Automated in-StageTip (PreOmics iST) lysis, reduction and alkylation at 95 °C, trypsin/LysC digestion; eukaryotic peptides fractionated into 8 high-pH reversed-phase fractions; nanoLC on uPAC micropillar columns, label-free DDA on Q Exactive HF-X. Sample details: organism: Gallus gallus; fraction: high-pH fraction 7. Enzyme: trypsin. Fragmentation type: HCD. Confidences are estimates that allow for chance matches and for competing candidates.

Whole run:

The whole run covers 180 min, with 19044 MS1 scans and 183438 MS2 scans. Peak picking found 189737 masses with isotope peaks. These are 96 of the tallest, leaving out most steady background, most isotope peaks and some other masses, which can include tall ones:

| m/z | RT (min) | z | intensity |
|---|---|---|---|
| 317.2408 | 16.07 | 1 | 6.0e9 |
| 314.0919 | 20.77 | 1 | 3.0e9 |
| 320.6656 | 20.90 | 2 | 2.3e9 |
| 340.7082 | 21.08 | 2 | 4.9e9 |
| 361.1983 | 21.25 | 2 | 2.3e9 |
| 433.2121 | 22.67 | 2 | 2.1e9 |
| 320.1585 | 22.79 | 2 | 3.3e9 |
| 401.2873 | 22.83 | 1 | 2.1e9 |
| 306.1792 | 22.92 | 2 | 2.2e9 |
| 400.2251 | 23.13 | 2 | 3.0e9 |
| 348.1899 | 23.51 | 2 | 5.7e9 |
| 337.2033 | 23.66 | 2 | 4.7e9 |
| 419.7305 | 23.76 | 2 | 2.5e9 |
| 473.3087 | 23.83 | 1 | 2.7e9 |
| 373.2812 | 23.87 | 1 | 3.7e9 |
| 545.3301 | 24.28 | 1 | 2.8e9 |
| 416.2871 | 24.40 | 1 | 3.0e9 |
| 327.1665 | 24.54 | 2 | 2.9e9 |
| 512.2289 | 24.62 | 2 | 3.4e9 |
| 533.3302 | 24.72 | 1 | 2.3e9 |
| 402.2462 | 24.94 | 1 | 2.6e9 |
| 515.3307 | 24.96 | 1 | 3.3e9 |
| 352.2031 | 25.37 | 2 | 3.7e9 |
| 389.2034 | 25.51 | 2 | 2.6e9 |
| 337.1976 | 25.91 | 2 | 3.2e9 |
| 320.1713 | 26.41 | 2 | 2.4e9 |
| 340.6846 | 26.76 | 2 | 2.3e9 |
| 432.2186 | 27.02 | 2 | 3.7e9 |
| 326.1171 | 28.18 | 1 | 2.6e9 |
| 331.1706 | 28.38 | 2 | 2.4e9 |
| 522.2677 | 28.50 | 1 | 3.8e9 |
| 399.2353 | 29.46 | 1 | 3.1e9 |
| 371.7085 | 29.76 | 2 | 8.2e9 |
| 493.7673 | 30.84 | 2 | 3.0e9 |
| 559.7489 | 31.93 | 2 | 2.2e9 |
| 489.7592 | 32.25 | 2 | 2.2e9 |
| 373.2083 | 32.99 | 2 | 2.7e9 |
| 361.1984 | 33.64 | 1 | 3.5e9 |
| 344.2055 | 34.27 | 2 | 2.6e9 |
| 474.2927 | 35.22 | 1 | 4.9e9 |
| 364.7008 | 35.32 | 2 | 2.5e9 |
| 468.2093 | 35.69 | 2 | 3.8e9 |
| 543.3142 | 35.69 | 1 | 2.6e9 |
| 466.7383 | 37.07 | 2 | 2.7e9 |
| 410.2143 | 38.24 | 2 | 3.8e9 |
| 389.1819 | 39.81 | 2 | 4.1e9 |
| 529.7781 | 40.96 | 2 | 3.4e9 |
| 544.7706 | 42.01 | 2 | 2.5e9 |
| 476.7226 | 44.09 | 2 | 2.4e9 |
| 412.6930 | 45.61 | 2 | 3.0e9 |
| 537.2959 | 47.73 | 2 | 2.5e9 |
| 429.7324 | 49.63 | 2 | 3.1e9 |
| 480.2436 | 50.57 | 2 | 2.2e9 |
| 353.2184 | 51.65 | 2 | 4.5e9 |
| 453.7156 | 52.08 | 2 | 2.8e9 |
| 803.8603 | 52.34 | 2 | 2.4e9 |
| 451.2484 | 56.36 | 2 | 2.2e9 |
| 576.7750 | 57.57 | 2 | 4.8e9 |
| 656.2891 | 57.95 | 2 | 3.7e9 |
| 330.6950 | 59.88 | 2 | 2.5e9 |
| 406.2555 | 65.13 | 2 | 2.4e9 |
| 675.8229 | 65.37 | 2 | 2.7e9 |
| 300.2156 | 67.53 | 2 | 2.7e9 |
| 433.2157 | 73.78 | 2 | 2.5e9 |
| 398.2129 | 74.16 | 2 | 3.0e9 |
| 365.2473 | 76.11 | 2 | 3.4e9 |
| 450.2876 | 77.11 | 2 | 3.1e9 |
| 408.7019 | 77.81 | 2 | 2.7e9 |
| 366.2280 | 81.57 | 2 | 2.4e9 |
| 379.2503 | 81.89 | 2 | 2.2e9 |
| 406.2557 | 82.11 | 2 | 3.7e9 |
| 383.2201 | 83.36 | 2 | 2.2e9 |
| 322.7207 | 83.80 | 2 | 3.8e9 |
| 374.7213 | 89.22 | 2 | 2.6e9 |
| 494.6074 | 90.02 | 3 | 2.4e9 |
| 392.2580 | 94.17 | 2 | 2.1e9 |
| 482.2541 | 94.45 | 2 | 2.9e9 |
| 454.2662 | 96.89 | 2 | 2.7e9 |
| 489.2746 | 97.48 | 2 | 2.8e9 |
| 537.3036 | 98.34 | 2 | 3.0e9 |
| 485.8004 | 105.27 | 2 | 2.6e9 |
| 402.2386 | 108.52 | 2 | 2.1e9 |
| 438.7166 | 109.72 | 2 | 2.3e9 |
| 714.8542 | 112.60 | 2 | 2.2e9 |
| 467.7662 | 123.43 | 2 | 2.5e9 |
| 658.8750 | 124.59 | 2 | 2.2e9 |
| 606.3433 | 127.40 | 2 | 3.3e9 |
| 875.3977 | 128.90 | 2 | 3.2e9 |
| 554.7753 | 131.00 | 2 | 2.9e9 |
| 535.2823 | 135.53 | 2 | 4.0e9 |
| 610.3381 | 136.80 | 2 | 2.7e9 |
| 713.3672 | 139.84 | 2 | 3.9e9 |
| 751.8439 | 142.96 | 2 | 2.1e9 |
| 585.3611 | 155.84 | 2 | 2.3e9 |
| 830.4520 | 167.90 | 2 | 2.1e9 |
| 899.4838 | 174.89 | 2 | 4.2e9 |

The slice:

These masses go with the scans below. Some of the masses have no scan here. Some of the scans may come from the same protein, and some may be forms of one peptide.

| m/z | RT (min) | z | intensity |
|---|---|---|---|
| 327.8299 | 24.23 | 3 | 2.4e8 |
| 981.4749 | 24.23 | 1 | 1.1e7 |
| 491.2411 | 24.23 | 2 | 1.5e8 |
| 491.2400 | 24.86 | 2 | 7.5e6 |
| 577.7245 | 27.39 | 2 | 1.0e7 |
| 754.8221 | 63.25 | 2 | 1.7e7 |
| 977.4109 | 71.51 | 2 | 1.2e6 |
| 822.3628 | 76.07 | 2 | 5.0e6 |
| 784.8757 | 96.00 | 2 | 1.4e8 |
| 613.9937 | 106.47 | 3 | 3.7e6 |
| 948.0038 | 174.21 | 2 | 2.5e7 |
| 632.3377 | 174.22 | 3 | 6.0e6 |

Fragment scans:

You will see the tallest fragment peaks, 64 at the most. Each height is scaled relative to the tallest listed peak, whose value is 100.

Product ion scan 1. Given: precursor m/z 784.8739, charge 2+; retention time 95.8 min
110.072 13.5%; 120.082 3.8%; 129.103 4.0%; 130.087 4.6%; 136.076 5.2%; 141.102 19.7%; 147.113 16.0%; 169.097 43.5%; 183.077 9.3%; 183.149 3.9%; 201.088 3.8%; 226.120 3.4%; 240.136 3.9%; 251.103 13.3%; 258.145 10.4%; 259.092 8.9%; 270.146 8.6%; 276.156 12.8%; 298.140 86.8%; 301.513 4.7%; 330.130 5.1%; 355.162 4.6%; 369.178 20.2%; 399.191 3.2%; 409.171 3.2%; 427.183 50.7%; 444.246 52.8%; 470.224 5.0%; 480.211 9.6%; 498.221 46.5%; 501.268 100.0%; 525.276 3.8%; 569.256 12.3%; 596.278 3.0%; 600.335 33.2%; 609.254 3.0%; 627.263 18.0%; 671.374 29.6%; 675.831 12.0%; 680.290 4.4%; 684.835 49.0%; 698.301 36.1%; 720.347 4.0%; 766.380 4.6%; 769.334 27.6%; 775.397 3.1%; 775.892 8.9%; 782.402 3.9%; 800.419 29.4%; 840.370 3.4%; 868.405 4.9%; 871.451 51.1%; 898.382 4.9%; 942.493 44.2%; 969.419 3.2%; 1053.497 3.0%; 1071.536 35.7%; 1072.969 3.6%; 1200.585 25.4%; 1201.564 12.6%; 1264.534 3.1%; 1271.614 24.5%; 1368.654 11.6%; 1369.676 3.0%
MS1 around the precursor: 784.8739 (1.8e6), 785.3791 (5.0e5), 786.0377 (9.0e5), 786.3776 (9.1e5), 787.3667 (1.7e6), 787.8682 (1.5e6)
Suggested sequence: (+42.01)-SAPAEEAAEAVGPAEK (prob. 0.99)
Peak assignments:
- 501.268: y5
- 298.140: b3
- 444.246: y4
- 871.451: y9
- 427.183: internal-PAEE
- 684.835: y14++
- 498.221: b5
- 942.493: y10
- 169.097: internal-AP
- 698.301: b7
- 1071.536: y11
- 600.335: y6
- 671.374: y7
- 800.419: y8
- 769.334: b8
- 1200.585: y12
- 1271.614: y13
- 369.178: b4
- 141.102: internal-AP-CO
- 627.263: b6
- 147.113: y1
- 276.156: y2
- 569.256: internal-PAEEAA
- 675.831: y14-H2O++
- 1368.654: y14
- 258.145: y2-H2O
- 480.211: b5-H2O
- 183.077: b2-H2O
- 259.092: internal-EE
- 270.146: a3
- 330.130: internal-AEE
- 470.224: a5
- 898.382: b9
- 355.162: internal-GPAE
- 130.087: y1-NH3
- 680.290: b7-H2O
- 129.103: y1-H2O
- 240.136: internal-APA
- 782.402: y8-H2O
- 201.088: b2
- 226.120: internal-GPA
- 969.419: b10
- 609.254: b6-H2O

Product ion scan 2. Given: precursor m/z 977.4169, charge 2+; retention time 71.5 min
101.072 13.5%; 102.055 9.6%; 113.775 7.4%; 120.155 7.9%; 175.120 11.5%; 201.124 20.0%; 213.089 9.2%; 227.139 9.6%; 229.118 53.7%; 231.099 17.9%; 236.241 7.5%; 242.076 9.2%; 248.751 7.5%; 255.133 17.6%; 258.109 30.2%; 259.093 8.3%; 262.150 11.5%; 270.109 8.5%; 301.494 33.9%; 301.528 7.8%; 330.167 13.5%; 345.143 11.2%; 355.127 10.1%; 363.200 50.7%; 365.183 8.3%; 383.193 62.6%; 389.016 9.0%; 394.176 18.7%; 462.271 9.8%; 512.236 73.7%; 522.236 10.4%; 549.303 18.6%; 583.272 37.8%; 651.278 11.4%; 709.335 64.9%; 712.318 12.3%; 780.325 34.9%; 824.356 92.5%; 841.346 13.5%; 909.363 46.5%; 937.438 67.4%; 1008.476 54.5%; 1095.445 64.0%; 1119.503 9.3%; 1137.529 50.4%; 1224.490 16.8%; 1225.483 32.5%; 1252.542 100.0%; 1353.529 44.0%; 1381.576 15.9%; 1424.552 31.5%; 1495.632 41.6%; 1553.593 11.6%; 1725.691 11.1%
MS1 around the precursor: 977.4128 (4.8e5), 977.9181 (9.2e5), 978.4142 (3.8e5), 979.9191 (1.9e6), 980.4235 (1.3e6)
Suggested sequence: VETENEDEALDC(+57.02)SVTSR (prob. 0.99)
Peak assignments:
- 1252.542: y11
- 824.356: y7
- 937.438: y8
- 709.335: y6
- 1008.476: y9
- 229.118: b2
- 363.200: y3
- 1137.529: y10
- 1495.632: y13
- 201.124: a2
- 549.303: y5
- 231.099: internal-ET
- 1381.576: y12
- 330.167: b3
- 262.150: y2
- 175.120: y1
- 345.143: internal-TEN
- 1725.691: y15
- 462.271: y4
- 102.055: imm E
- 1119.503: y10-H2O
- 213.089: internal-ET-H2O

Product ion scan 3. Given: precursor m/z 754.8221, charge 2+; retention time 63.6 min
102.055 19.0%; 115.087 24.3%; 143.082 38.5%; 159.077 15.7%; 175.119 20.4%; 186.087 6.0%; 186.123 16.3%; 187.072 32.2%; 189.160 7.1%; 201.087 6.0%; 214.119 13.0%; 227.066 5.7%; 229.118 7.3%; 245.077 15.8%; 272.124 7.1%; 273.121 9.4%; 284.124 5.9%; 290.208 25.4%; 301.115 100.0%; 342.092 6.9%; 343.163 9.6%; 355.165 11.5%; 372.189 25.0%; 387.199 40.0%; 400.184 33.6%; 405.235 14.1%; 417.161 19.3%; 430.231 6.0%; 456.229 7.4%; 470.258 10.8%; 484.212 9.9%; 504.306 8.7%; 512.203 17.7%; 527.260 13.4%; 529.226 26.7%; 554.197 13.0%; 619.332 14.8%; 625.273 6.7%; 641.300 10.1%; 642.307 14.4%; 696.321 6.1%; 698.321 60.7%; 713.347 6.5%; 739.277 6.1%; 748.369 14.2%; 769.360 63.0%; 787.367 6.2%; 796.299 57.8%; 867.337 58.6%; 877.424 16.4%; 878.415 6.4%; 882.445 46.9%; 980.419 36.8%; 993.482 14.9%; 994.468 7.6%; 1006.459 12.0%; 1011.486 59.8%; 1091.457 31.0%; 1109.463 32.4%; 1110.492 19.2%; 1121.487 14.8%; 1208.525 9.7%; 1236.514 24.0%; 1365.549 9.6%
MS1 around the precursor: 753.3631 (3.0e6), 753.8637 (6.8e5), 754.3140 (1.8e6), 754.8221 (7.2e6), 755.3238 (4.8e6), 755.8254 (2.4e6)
Suggested sequence: DANVELAGNAS(+79.97)PDR (prob. 0.99)
Peak assignments:
- 301.115: b3
- 769.360: y8-H3PO4
- 698.321: y7-H3PO4
- 1011.486: y10-H3PO4
- 867.337: y8
- 796.299: y7
- 882.445: y9-H3PO4
- 387.199: y3
- 980.419: y9
- 400.184: b4
- 1109.463: y10
- 187.072: b2
- 1091.457: y10-H2O
- 529.226: b5
- 372.189: a4
- 175.119: y1
- 102.055: imm E
- 512.203: b5-NH3
- 186.123: internal-NV-CO
- 159.077: a2
- 642.307: b6
- 527.260: y5-H3PO4
- 214.119: internal-NV
- 554.197: y4
- 641.300: y6-H3PO4
- 1208.525: y11
- 343.163: internal-NVE
- 273.121: a3
- 229.118: internal-VE
- 713.347: b7
- 696.321: b7-NH3
- 739.277: y6
- 186.087: internal-AN

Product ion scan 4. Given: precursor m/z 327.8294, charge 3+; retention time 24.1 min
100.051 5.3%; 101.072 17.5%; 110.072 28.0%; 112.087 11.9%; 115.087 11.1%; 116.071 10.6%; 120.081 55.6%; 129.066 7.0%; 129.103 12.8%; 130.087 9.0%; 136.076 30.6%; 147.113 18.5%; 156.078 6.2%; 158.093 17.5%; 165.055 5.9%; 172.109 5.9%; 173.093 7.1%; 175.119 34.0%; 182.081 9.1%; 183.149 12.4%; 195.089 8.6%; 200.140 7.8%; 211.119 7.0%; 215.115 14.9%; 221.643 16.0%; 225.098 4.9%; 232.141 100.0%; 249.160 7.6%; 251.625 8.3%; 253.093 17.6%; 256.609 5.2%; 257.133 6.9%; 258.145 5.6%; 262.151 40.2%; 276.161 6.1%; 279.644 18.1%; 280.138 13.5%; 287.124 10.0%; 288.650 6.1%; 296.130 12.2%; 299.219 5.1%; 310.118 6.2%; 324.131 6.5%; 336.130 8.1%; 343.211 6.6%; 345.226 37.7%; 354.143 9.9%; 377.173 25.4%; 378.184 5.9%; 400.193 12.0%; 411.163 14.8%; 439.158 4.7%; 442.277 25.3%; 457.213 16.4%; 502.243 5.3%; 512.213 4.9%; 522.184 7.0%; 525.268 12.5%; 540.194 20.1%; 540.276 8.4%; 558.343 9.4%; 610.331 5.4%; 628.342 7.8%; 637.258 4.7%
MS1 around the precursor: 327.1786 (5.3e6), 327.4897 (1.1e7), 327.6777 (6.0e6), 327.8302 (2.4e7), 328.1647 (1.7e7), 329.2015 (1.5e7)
Suggested sequence: TDHGEPIGR (prob. 0.99)
Peak assignments:
- 232.141: y2
- 345.226: y3
- 175.119: y1
- 110.072: imm H
- 442.277: y4
- 158.093: y1-NH3
- 221.643: y4++
- 215.115: y2-NH3
- 411.163: b4
- 112.087: imm R-NH3
- 354.143: b3
- 336.130: b3-H2O
- 628.342: y6
- 324.131: internal-HGE
- 310.118: internal-DHG
- 610.331: y6-H2O
- 637.258: b6
- 439.158: internal-DHGE

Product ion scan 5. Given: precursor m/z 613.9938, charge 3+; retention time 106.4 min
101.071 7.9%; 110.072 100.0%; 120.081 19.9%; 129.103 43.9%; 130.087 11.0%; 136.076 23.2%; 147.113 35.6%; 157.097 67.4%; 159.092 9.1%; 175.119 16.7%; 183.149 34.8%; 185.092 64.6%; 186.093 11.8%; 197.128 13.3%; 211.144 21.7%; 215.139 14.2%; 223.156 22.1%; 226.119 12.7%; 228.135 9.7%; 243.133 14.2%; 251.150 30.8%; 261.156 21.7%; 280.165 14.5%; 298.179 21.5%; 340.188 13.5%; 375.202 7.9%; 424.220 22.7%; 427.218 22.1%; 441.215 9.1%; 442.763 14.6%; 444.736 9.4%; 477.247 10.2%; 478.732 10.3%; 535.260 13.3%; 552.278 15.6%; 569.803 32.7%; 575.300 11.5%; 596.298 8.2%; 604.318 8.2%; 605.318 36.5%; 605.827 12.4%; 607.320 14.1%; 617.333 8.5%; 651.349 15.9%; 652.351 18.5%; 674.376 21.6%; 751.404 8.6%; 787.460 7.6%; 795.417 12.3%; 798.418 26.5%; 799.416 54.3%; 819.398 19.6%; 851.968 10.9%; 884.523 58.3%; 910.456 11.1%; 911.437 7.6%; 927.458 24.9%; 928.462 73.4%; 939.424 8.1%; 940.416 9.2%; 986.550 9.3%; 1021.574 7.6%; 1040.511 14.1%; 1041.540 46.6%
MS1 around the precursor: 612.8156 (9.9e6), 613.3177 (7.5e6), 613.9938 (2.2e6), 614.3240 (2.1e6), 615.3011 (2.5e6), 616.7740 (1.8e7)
Suggested sequence: HLEINPDHPIVE(+57.02)TLR (prob. 0.70); alternatively another sequence or form (prob. 0.30)
Peak assignments:
- 110.072: imm H
- 884.523: y7
- 251.150: b2
- 223.156: a2
- 674.376: y5
- 819.398: b7
- 175.119: y1
- 442.763: y7++
- 607.320: b5
- 795.417: y13++
- 851.968: y14++
- 478.732: b8++
- 617.333: y10++
- 939.424: b8-NH3
- 787.460: y6
- 1021.574: y8

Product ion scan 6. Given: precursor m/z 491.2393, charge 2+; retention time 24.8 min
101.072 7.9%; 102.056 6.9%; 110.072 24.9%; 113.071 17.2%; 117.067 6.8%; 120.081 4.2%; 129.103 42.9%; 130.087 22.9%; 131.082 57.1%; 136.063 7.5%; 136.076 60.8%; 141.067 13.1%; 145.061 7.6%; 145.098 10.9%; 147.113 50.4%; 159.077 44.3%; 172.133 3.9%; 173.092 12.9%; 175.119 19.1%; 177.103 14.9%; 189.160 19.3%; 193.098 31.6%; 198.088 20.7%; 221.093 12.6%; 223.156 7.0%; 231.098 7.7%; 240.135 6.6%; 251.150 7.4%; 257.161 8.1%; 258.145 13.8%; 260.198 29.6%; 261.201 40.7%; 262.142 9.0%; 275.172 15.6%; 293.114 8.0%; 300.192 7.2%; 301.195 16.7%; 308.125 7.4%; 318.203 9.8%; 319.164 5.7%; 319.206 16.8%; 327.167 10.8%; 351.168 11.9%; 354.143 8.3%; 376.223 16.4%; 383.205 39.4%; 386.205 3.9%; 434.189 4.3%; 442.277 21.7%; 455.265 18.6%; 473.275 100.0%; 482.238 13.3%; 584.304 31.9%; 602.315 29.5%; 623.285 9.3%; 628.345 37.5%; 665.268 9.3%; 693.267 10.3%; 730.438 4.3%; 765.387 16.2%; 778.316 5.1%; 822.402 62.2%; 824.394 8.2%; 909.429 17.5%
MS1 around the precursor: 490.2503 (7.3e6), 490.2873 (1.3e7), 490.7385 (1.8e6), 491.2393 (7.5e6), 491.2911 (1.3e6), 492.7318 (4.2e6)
The same neutral mass as scan 4, in a different charge state. Shared peaks include that scan's b3, y1, y4 and y6.
Suggested sequence: TDHGEPIGR (prob. 0.55); alternatively another sequence or form (prob. 0.45)
Peak assignments:
- 383.205: y7++
- 628.345: y6
- 110.072: imm H
- 442.277: y4
- 175.119: y1
- 765.387: y7
- 482.238: prec-H2O++
- 354.143: b3
- 102.056: imm E

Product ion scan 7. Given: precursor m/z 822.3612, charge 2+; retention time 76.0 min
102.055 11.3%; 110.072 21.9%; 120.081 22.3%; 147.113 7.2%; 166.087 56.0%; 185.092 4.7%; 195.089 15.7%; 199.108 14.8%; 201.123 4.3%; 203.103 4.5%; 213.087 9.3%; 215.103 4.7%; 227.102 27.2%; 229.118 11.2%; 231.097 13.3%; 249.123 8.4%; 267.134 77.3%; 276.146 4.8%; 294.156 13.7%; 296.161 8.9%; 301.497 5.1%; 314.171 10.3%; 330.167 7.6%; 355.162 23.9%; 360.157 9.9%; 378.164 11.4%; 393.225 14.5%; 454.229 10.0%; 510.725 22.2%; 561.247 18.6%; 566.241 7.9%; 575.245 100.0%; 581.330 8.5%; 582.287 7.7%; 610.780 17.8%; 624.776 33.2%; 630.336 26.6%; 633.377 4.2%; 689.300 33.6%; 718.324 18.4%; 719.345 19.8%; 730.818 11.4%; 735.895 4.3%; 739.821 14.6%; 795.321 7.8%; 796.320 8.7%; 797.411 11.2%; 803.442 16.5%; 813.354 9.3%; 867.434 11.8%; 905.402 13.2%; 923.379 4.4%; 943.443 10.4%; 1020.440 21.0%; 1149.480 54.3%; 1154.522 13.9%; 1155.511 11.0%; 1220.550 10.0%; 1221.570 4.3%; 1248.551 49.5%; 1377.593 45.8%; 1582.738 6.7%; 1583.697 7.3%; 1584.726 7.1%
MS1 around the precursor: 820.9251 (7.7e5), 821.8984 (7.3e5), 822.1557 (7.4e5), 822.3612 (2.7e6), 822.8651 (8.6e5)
Suggested sequence: PEQVQHGEDEVETF (prob. 0.99)
Peak assignments:
- 575.245: b10++
- 267.134: y2
- 166.087: y1
- 1149.480: b10
- 1248.551: b11
- 1377.593: b12
- 689.300: b12++
- 624.776: b11++
- 227.102: b2
- 355.162: b3
- 120.081: imm F
- 510.725: b9++
- 110.072: imm H
- 1020.440: b9
- 719.345: b6
- 195.089: internal-HG
- 199.108: a2
- 739.821: b13++
- 231.097: internal-ET
- 905.402: b8
- 730.818: b13-H2O++
- 378.164: y3-H2O
- 102.055: imm E
- 229.118: internal-EV
- 1220.550: a11
- 454.229: b4
- 213.087: internal-ET-H2O
- 813.354: prec-H2O++
- 249.123: y2-H2O
- 566.241: b10-H2O++
- 582.287: b5
- 330.167: internal-VET
- 203.103: internal-ET-CO
- 201.123: internal-EV-CO

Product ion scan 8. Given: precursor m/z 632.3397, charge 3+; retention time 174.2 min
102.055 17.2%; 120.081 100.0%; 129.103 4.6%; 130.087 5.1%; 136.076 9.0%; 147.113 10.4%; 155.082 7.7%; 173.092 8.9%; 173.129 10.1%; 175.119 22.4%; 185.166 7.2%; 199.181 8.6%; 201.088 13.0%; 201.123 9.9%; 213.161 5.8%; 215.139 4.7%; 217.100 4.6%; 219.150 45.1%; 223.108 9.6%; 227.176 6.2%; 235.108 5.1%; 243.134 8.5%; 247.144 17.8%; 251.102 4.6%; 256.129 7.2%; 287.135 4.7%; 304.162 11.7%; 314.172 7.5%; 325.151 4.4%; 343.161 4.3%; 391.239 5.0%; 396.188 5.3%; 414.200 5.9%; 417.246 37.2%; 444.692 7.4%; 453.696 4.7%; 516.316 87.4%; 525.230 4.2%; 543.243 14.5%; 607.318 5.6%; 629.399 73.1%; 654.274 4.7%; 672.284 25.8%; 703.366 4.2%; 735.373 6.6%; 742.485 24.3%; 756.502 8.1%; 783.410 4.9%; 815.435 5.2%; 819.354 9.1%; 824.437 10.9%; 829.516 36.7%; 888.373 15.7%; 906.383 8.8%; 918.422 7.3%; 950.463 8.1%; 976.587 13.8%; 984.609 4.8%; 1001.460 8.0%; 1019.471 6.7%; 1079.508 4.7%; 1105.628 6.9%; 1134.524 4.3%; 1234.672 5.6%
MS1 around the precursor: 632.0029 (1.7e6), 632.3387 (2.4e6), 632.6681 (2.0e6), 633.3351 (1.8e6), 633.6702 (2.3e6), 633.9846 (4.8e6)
Suggested sequence: VFPGTSAEEFSLIVIER with an M+1 precursor (prob. 0.99)
Peak assignments:
- 120.081: imm F
- 516.316: y4
- 629.399: y5
- 219.150: a2
- 417.246: y3
- 829.516: y7
- 742.485: y6
- 175.119: y1
- 247.144: b2
- 102.055: imm E
- 543.243: internal-PGTSAE
- 976.587: y8
- 201.088: internal-AE
- 304.162: y2
- 824.437: y15++
- 173.129: internal-SL-CO
- 201.123: internal-SL
- 173.092: internal-AE-CO
- 199.181: internal-LI-CO
- 243.134: internal-IE
- 155.082: internal-PG
- 918.422: b9
- 185.166: internal-IV-CO
- 256.129: internal-PGT
- 1105.628: y9
- 227.176: internal-LI
- 414.200: internal-PGTSA
- 213.161: internal-IV
- 1234.672: y10
- 815.435: y15-H2O++
- 235.108: internal-FS
- 215.139: internal-IE-CO
- 287.135: y2-NH3
- 217.100: internal-FS-H2O
- 343.161: internal-PGTS

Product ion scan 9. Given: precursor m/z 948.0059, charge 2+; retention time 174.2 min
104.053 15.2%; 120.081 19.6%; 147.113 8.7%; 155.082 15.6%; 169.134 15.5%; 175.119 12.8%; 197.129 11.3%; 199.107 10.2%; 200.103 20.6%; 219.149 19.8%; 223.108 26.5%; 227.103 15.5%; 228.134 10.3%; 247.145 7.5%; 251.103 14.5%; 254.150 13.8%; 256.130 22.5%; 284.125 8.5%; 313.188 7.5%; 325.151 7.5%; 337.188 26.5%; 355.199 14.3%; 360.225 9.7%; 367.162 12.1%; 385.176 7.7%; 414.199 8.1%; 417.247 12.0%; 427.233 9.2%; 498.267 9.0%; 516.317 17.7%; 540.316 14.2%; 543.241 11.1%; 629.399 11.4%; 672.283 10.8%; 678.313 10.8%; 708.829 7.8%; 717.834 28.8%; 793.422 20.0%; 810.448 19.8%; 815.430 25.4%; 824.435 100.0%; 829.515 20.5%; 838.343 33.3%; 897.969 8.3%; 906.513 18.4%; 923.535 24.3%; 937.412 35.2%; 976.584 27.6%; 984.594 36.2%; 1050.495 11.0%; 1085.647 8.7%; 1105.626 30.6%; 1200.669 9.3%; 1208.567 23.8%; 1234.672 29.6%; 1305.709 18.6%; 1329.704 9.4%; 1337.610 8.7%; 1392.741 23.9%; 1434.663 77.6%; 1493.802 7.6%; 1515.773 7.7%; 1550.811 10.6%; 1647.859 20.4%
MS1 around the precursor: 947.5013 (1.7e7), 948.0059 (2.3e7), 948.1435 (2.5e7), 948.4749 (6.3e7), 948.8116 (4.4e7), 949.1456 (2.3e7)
Suggested sequence: VFPGTSAEEFSLIVIER with an M+1 precursor (prob. 0.99)
Peak assignments:
- 824.435: y15++
- 1105.626: y9
- 1234.672: y10
- 976.584: y8
- 815.430: y15-H2O++
- 1392.741: y12
- 256.130: internal-PGT
- 829.515: y7
- 1647.859: y15
- 219.149: a2
- 120.081: imm F
- 1305.709: y11
- 516.317: y4
- 175.119: y1
- 417.247: y3
- 629.399: y5
- 543.241: internal-PGTSAE
- 1550.811: y14
- 897.969: y16++
- 414.199: internal-PGTSA
- 1493.802: y13
- 247.145: b2

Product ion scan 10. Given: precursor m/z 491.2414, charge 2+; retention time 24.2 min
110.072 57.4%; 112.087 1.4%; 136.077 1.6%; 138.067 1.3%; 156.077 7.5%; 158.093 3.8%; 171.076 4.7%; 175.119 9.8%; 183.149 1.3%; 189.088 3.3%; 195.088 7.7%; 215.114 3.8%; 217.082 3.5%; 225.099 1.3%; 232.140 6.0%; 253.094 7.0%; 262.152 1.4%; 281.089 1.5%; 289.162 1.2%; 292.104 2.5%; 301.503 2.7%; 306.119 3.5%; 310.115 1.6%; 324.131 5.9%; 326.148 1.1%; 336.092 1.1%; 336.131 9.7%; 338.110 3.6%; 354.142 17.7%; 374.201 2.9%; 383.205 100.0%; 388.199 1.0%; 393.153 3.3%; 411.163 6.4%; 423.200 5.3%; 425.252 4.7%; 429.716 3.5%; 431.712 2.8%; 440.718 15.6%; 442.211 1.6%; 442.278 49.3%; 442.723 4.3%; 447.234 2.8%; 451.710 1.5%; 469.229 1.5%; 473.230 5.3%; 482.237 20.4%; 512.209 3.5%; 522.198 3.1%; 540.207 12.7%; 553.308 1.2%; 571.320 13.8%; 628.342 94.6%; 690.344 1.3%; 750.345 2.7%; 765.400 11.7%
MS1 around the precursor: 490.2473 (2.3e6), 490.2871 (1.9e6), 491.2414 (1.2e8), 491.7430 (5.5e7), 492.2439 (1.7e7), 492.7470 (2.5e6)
The same neutral mass as scan 4, at another charge and at about the same time. Recurring here: scan 4's b3, b4, y1, y2, y4 and y6.
Suggested sequence: TDHGEPIGR (prob. 0.99)
Peak assignments:
- 383.205: y7++
- 628.342: y6
- 110.072: imm H
- 442.278: y4
- 482.237: prec-H2O++
- 354.142: b3
- 440.718: y8++
- 571.320: y5
- 540.207: b5
- 765.400: y7
- 175.119: y1
- 336.131: b3-H2O
- 195.088: internal-HG
- 253.094: internal-DH
- 411.163: b4
- 232.140: y2
- 324.131: internal-HGE
- 425.252: y4-NH3
- 215.114: y2-NH3
- 158.093: y1-NH3
- 306.119: internal-HGE-H2O
- 512.209: a5
- 217.082: b2
- 393.153: b4-H2O
- 189.088: a2
- 522.198: b5-H2O
- 374.201: y7-H2O++
- 431.712: y8-H2O++
- 750.345: b7
- 310.115: internal-DHG
- 112.087: imm R-NH3
- 225.099: internal-DH-CO
- 553.308: y5-H2O
- 326.148: a3

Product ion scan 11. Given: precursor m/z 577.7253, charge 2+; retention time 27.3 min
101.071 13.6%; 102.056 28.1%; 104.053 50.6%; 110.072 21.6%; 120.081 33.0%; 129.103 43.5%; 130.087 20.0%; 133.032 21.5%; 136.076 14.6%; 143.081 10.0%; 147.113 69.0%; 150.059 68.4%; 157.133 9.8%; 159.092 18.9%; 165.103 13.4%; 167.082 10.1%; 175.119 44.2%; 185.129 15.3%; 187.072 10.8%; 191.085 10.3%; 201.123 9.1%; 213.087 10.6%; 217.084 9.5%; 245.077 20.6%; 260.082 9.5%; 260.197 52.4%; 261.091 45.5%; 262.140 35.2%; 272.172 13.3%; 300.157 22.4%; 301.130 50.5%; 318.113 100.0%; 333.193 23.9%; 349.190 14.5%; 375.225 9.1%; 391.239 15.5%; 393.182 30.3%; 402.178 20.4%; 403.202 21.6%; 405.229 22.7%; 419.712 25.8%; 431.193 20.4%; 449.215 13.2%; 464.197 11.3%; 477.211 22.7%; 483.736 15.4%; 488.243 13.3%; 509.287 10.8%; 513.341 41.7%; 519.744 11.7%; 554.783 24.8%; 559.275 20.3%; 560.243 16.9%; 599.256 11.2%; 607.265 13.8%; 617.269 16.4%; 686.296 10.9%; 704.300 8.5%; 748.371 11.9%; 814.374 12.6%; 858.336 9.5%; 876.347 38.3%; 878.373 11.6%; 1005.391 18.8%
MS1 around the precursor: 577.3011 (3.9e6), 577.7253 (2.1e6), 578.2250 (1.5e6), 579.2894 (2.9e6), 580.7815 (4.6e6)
Suggested sequence: YHTSQSGDEM (prob. 0.99)
Peak assignments:
- 150.059: y1
- 104.053: imm M
- 301.130: b2
- 261.091: y2-H2O
- 876.347: b8
- 102.056: imm E
- 110.072: imm H
- 402.178: b3
- 1005.391: b9
- 617.269: b5
- 136.076: imm Y
- 101.071: imm Q
- 599.256: b5-H2O
- 686.296: b6-H2O
- 858.336: b8-H2O
- 704.300: b6

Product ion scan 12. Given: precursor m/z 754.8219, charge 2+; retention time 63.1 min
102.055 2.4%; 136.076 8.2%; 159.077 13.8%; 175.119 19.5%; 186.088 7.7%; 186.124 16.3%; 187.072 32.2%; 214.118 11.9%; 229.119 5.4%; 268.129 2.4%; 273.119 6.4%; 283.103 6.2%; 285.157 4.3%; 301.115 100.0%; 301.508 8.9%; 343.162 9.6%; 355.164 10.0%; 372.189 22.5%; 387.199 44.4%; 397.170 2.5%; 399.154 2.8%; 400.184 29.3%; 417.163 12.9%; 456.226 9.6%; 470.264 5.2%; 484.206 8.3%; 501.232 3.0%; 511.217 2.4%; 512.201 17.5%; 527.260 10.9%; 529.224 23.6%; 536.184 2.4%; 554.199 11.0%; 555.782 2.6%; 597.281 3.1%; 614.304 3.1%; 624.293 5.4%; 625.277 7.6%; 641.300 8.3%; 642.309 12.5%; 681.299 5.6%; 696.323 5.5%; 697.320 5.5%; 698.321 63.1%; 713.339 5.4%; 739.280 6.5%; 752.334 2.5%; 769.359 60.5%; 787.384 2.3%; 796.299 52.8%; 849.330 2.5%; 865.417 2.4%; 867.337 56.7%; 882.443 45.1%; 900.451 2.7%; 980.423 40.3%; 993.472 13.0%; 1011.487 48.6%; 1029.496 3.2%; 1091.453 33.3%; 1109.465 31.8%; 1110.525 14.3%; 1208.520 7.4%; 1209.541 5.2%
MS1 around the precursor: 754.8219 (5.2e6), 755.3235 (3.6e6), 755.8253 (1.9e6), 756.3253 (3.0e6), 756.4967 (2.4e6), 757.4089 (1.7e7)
The same precursor as scan 3. Recurring here: that scan's y3, y4, y6, y7, y8, y9, y10 and y11.
Suggested sequence: DANVELAGNAS(+79.97)PDR (prob. 0.99)
Peak assignments:
- 301.115: b3
- 698.321: y7-H3PO4
- 769.359: y8-H3PO4
- 867.337: y8
- 796.299: y7
- 1011.487: y10-H3PO4
- 882.443: y9-H3PO4
- 387.199: y3
- 980.423: y9
- 1091.453: y10-H2O
- 187.072: b2
- 1109.465: y10
- 400.184: b4
- 529.224: b5
- 372.189: a4
- 175.119: y1
- 512.201: b5-NH3
- 186.124: internal-NV-CO
- 159.077: a2
- 642.309: b6
- 214.118: internal-NV
- 554.199: y4
- 527.260: y5-H3PO4
- 456.226: y4-H3PO4
- 343.162: internal-NVE
- 641.300: y6-H3PO4
- 186.088: internal-AN
- 625.277: b6-NH3
- 1208.520: y11
- 739.280: y6
- 273.119: a3
- 283.103: b3-H2O
- 697.320: y13++
- 696.323: b7-NH3
- 713.339: b7
- 229.119: internal-VE
- 624.293: b6-H2O
- 285.157: internal-ANV
- 501.232: a5
- 555.782: y11-H3PO4++
- 849.330: y8-H2O
- 102.055: imm E
- 511.217: b5-H2O
- 536.184: y4-H2O

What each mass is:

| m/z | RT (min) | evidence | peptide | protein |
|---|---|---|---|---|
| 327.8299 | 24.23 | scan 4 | TDHGEPIGR | HSP90AB1 |
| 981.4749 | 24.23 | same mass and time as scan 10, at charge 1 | TDHGEPIGR | HSP90AB1 |
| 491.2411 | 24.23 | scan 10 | TDHGEPIGR | HSP90AB1 |
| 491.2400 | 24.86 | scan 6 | TDHGEPIGR (uncertain) | HSP90AB1, if the peptide is right |
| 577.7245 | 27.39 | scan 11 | YHTSQSGDEM | HSP90AB1 |
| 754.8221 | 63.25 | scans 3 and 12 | DANVELAGNAS(+79.97)PDR | TRIM28 |
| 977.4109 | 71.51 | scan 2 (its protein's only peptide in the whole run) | VETENEDEALDC(+57.02)SVTSR | BEND3 (rests on one peptide) |
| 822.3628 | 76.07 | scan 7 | PEQVQHGEDEVETF | HSP90AB1 |
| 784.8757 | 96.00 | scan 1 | (+42.01)-SAPAEEAAEAVGPAEK | TRIM28 |
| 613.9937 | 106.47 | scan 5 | HLEINPDHPIVE(+57.02)TLR (uncertain) | HSP90AB1, if the peptide is right |
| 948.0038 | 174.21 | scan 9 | VFPGTSAEEFSLIVIER with an M+1 precursor | TRIM28 |
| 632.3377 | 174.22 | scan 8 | VFPGTSAEEFSLIVIER with an M+1 precursor | TRIM28 |

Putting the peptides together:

- Scans 1, 3, 8, 9 and 12: 3 peptides of Tripartite motif containing 28 (TRIM28, A0A8V0XCY7). These scans cover residues 2-17, 469-482 and 547-563 of its 828 residues.
- Scans 4, 7, 10 and 11: 3 peptides of Heat shock cognate protein HSP 90-beta (HSP90AB1, Q04619). These scans cover residues 2-15, 169-177 and 458-467 of its 725 residues. Scans 5 and 6 may belong here too.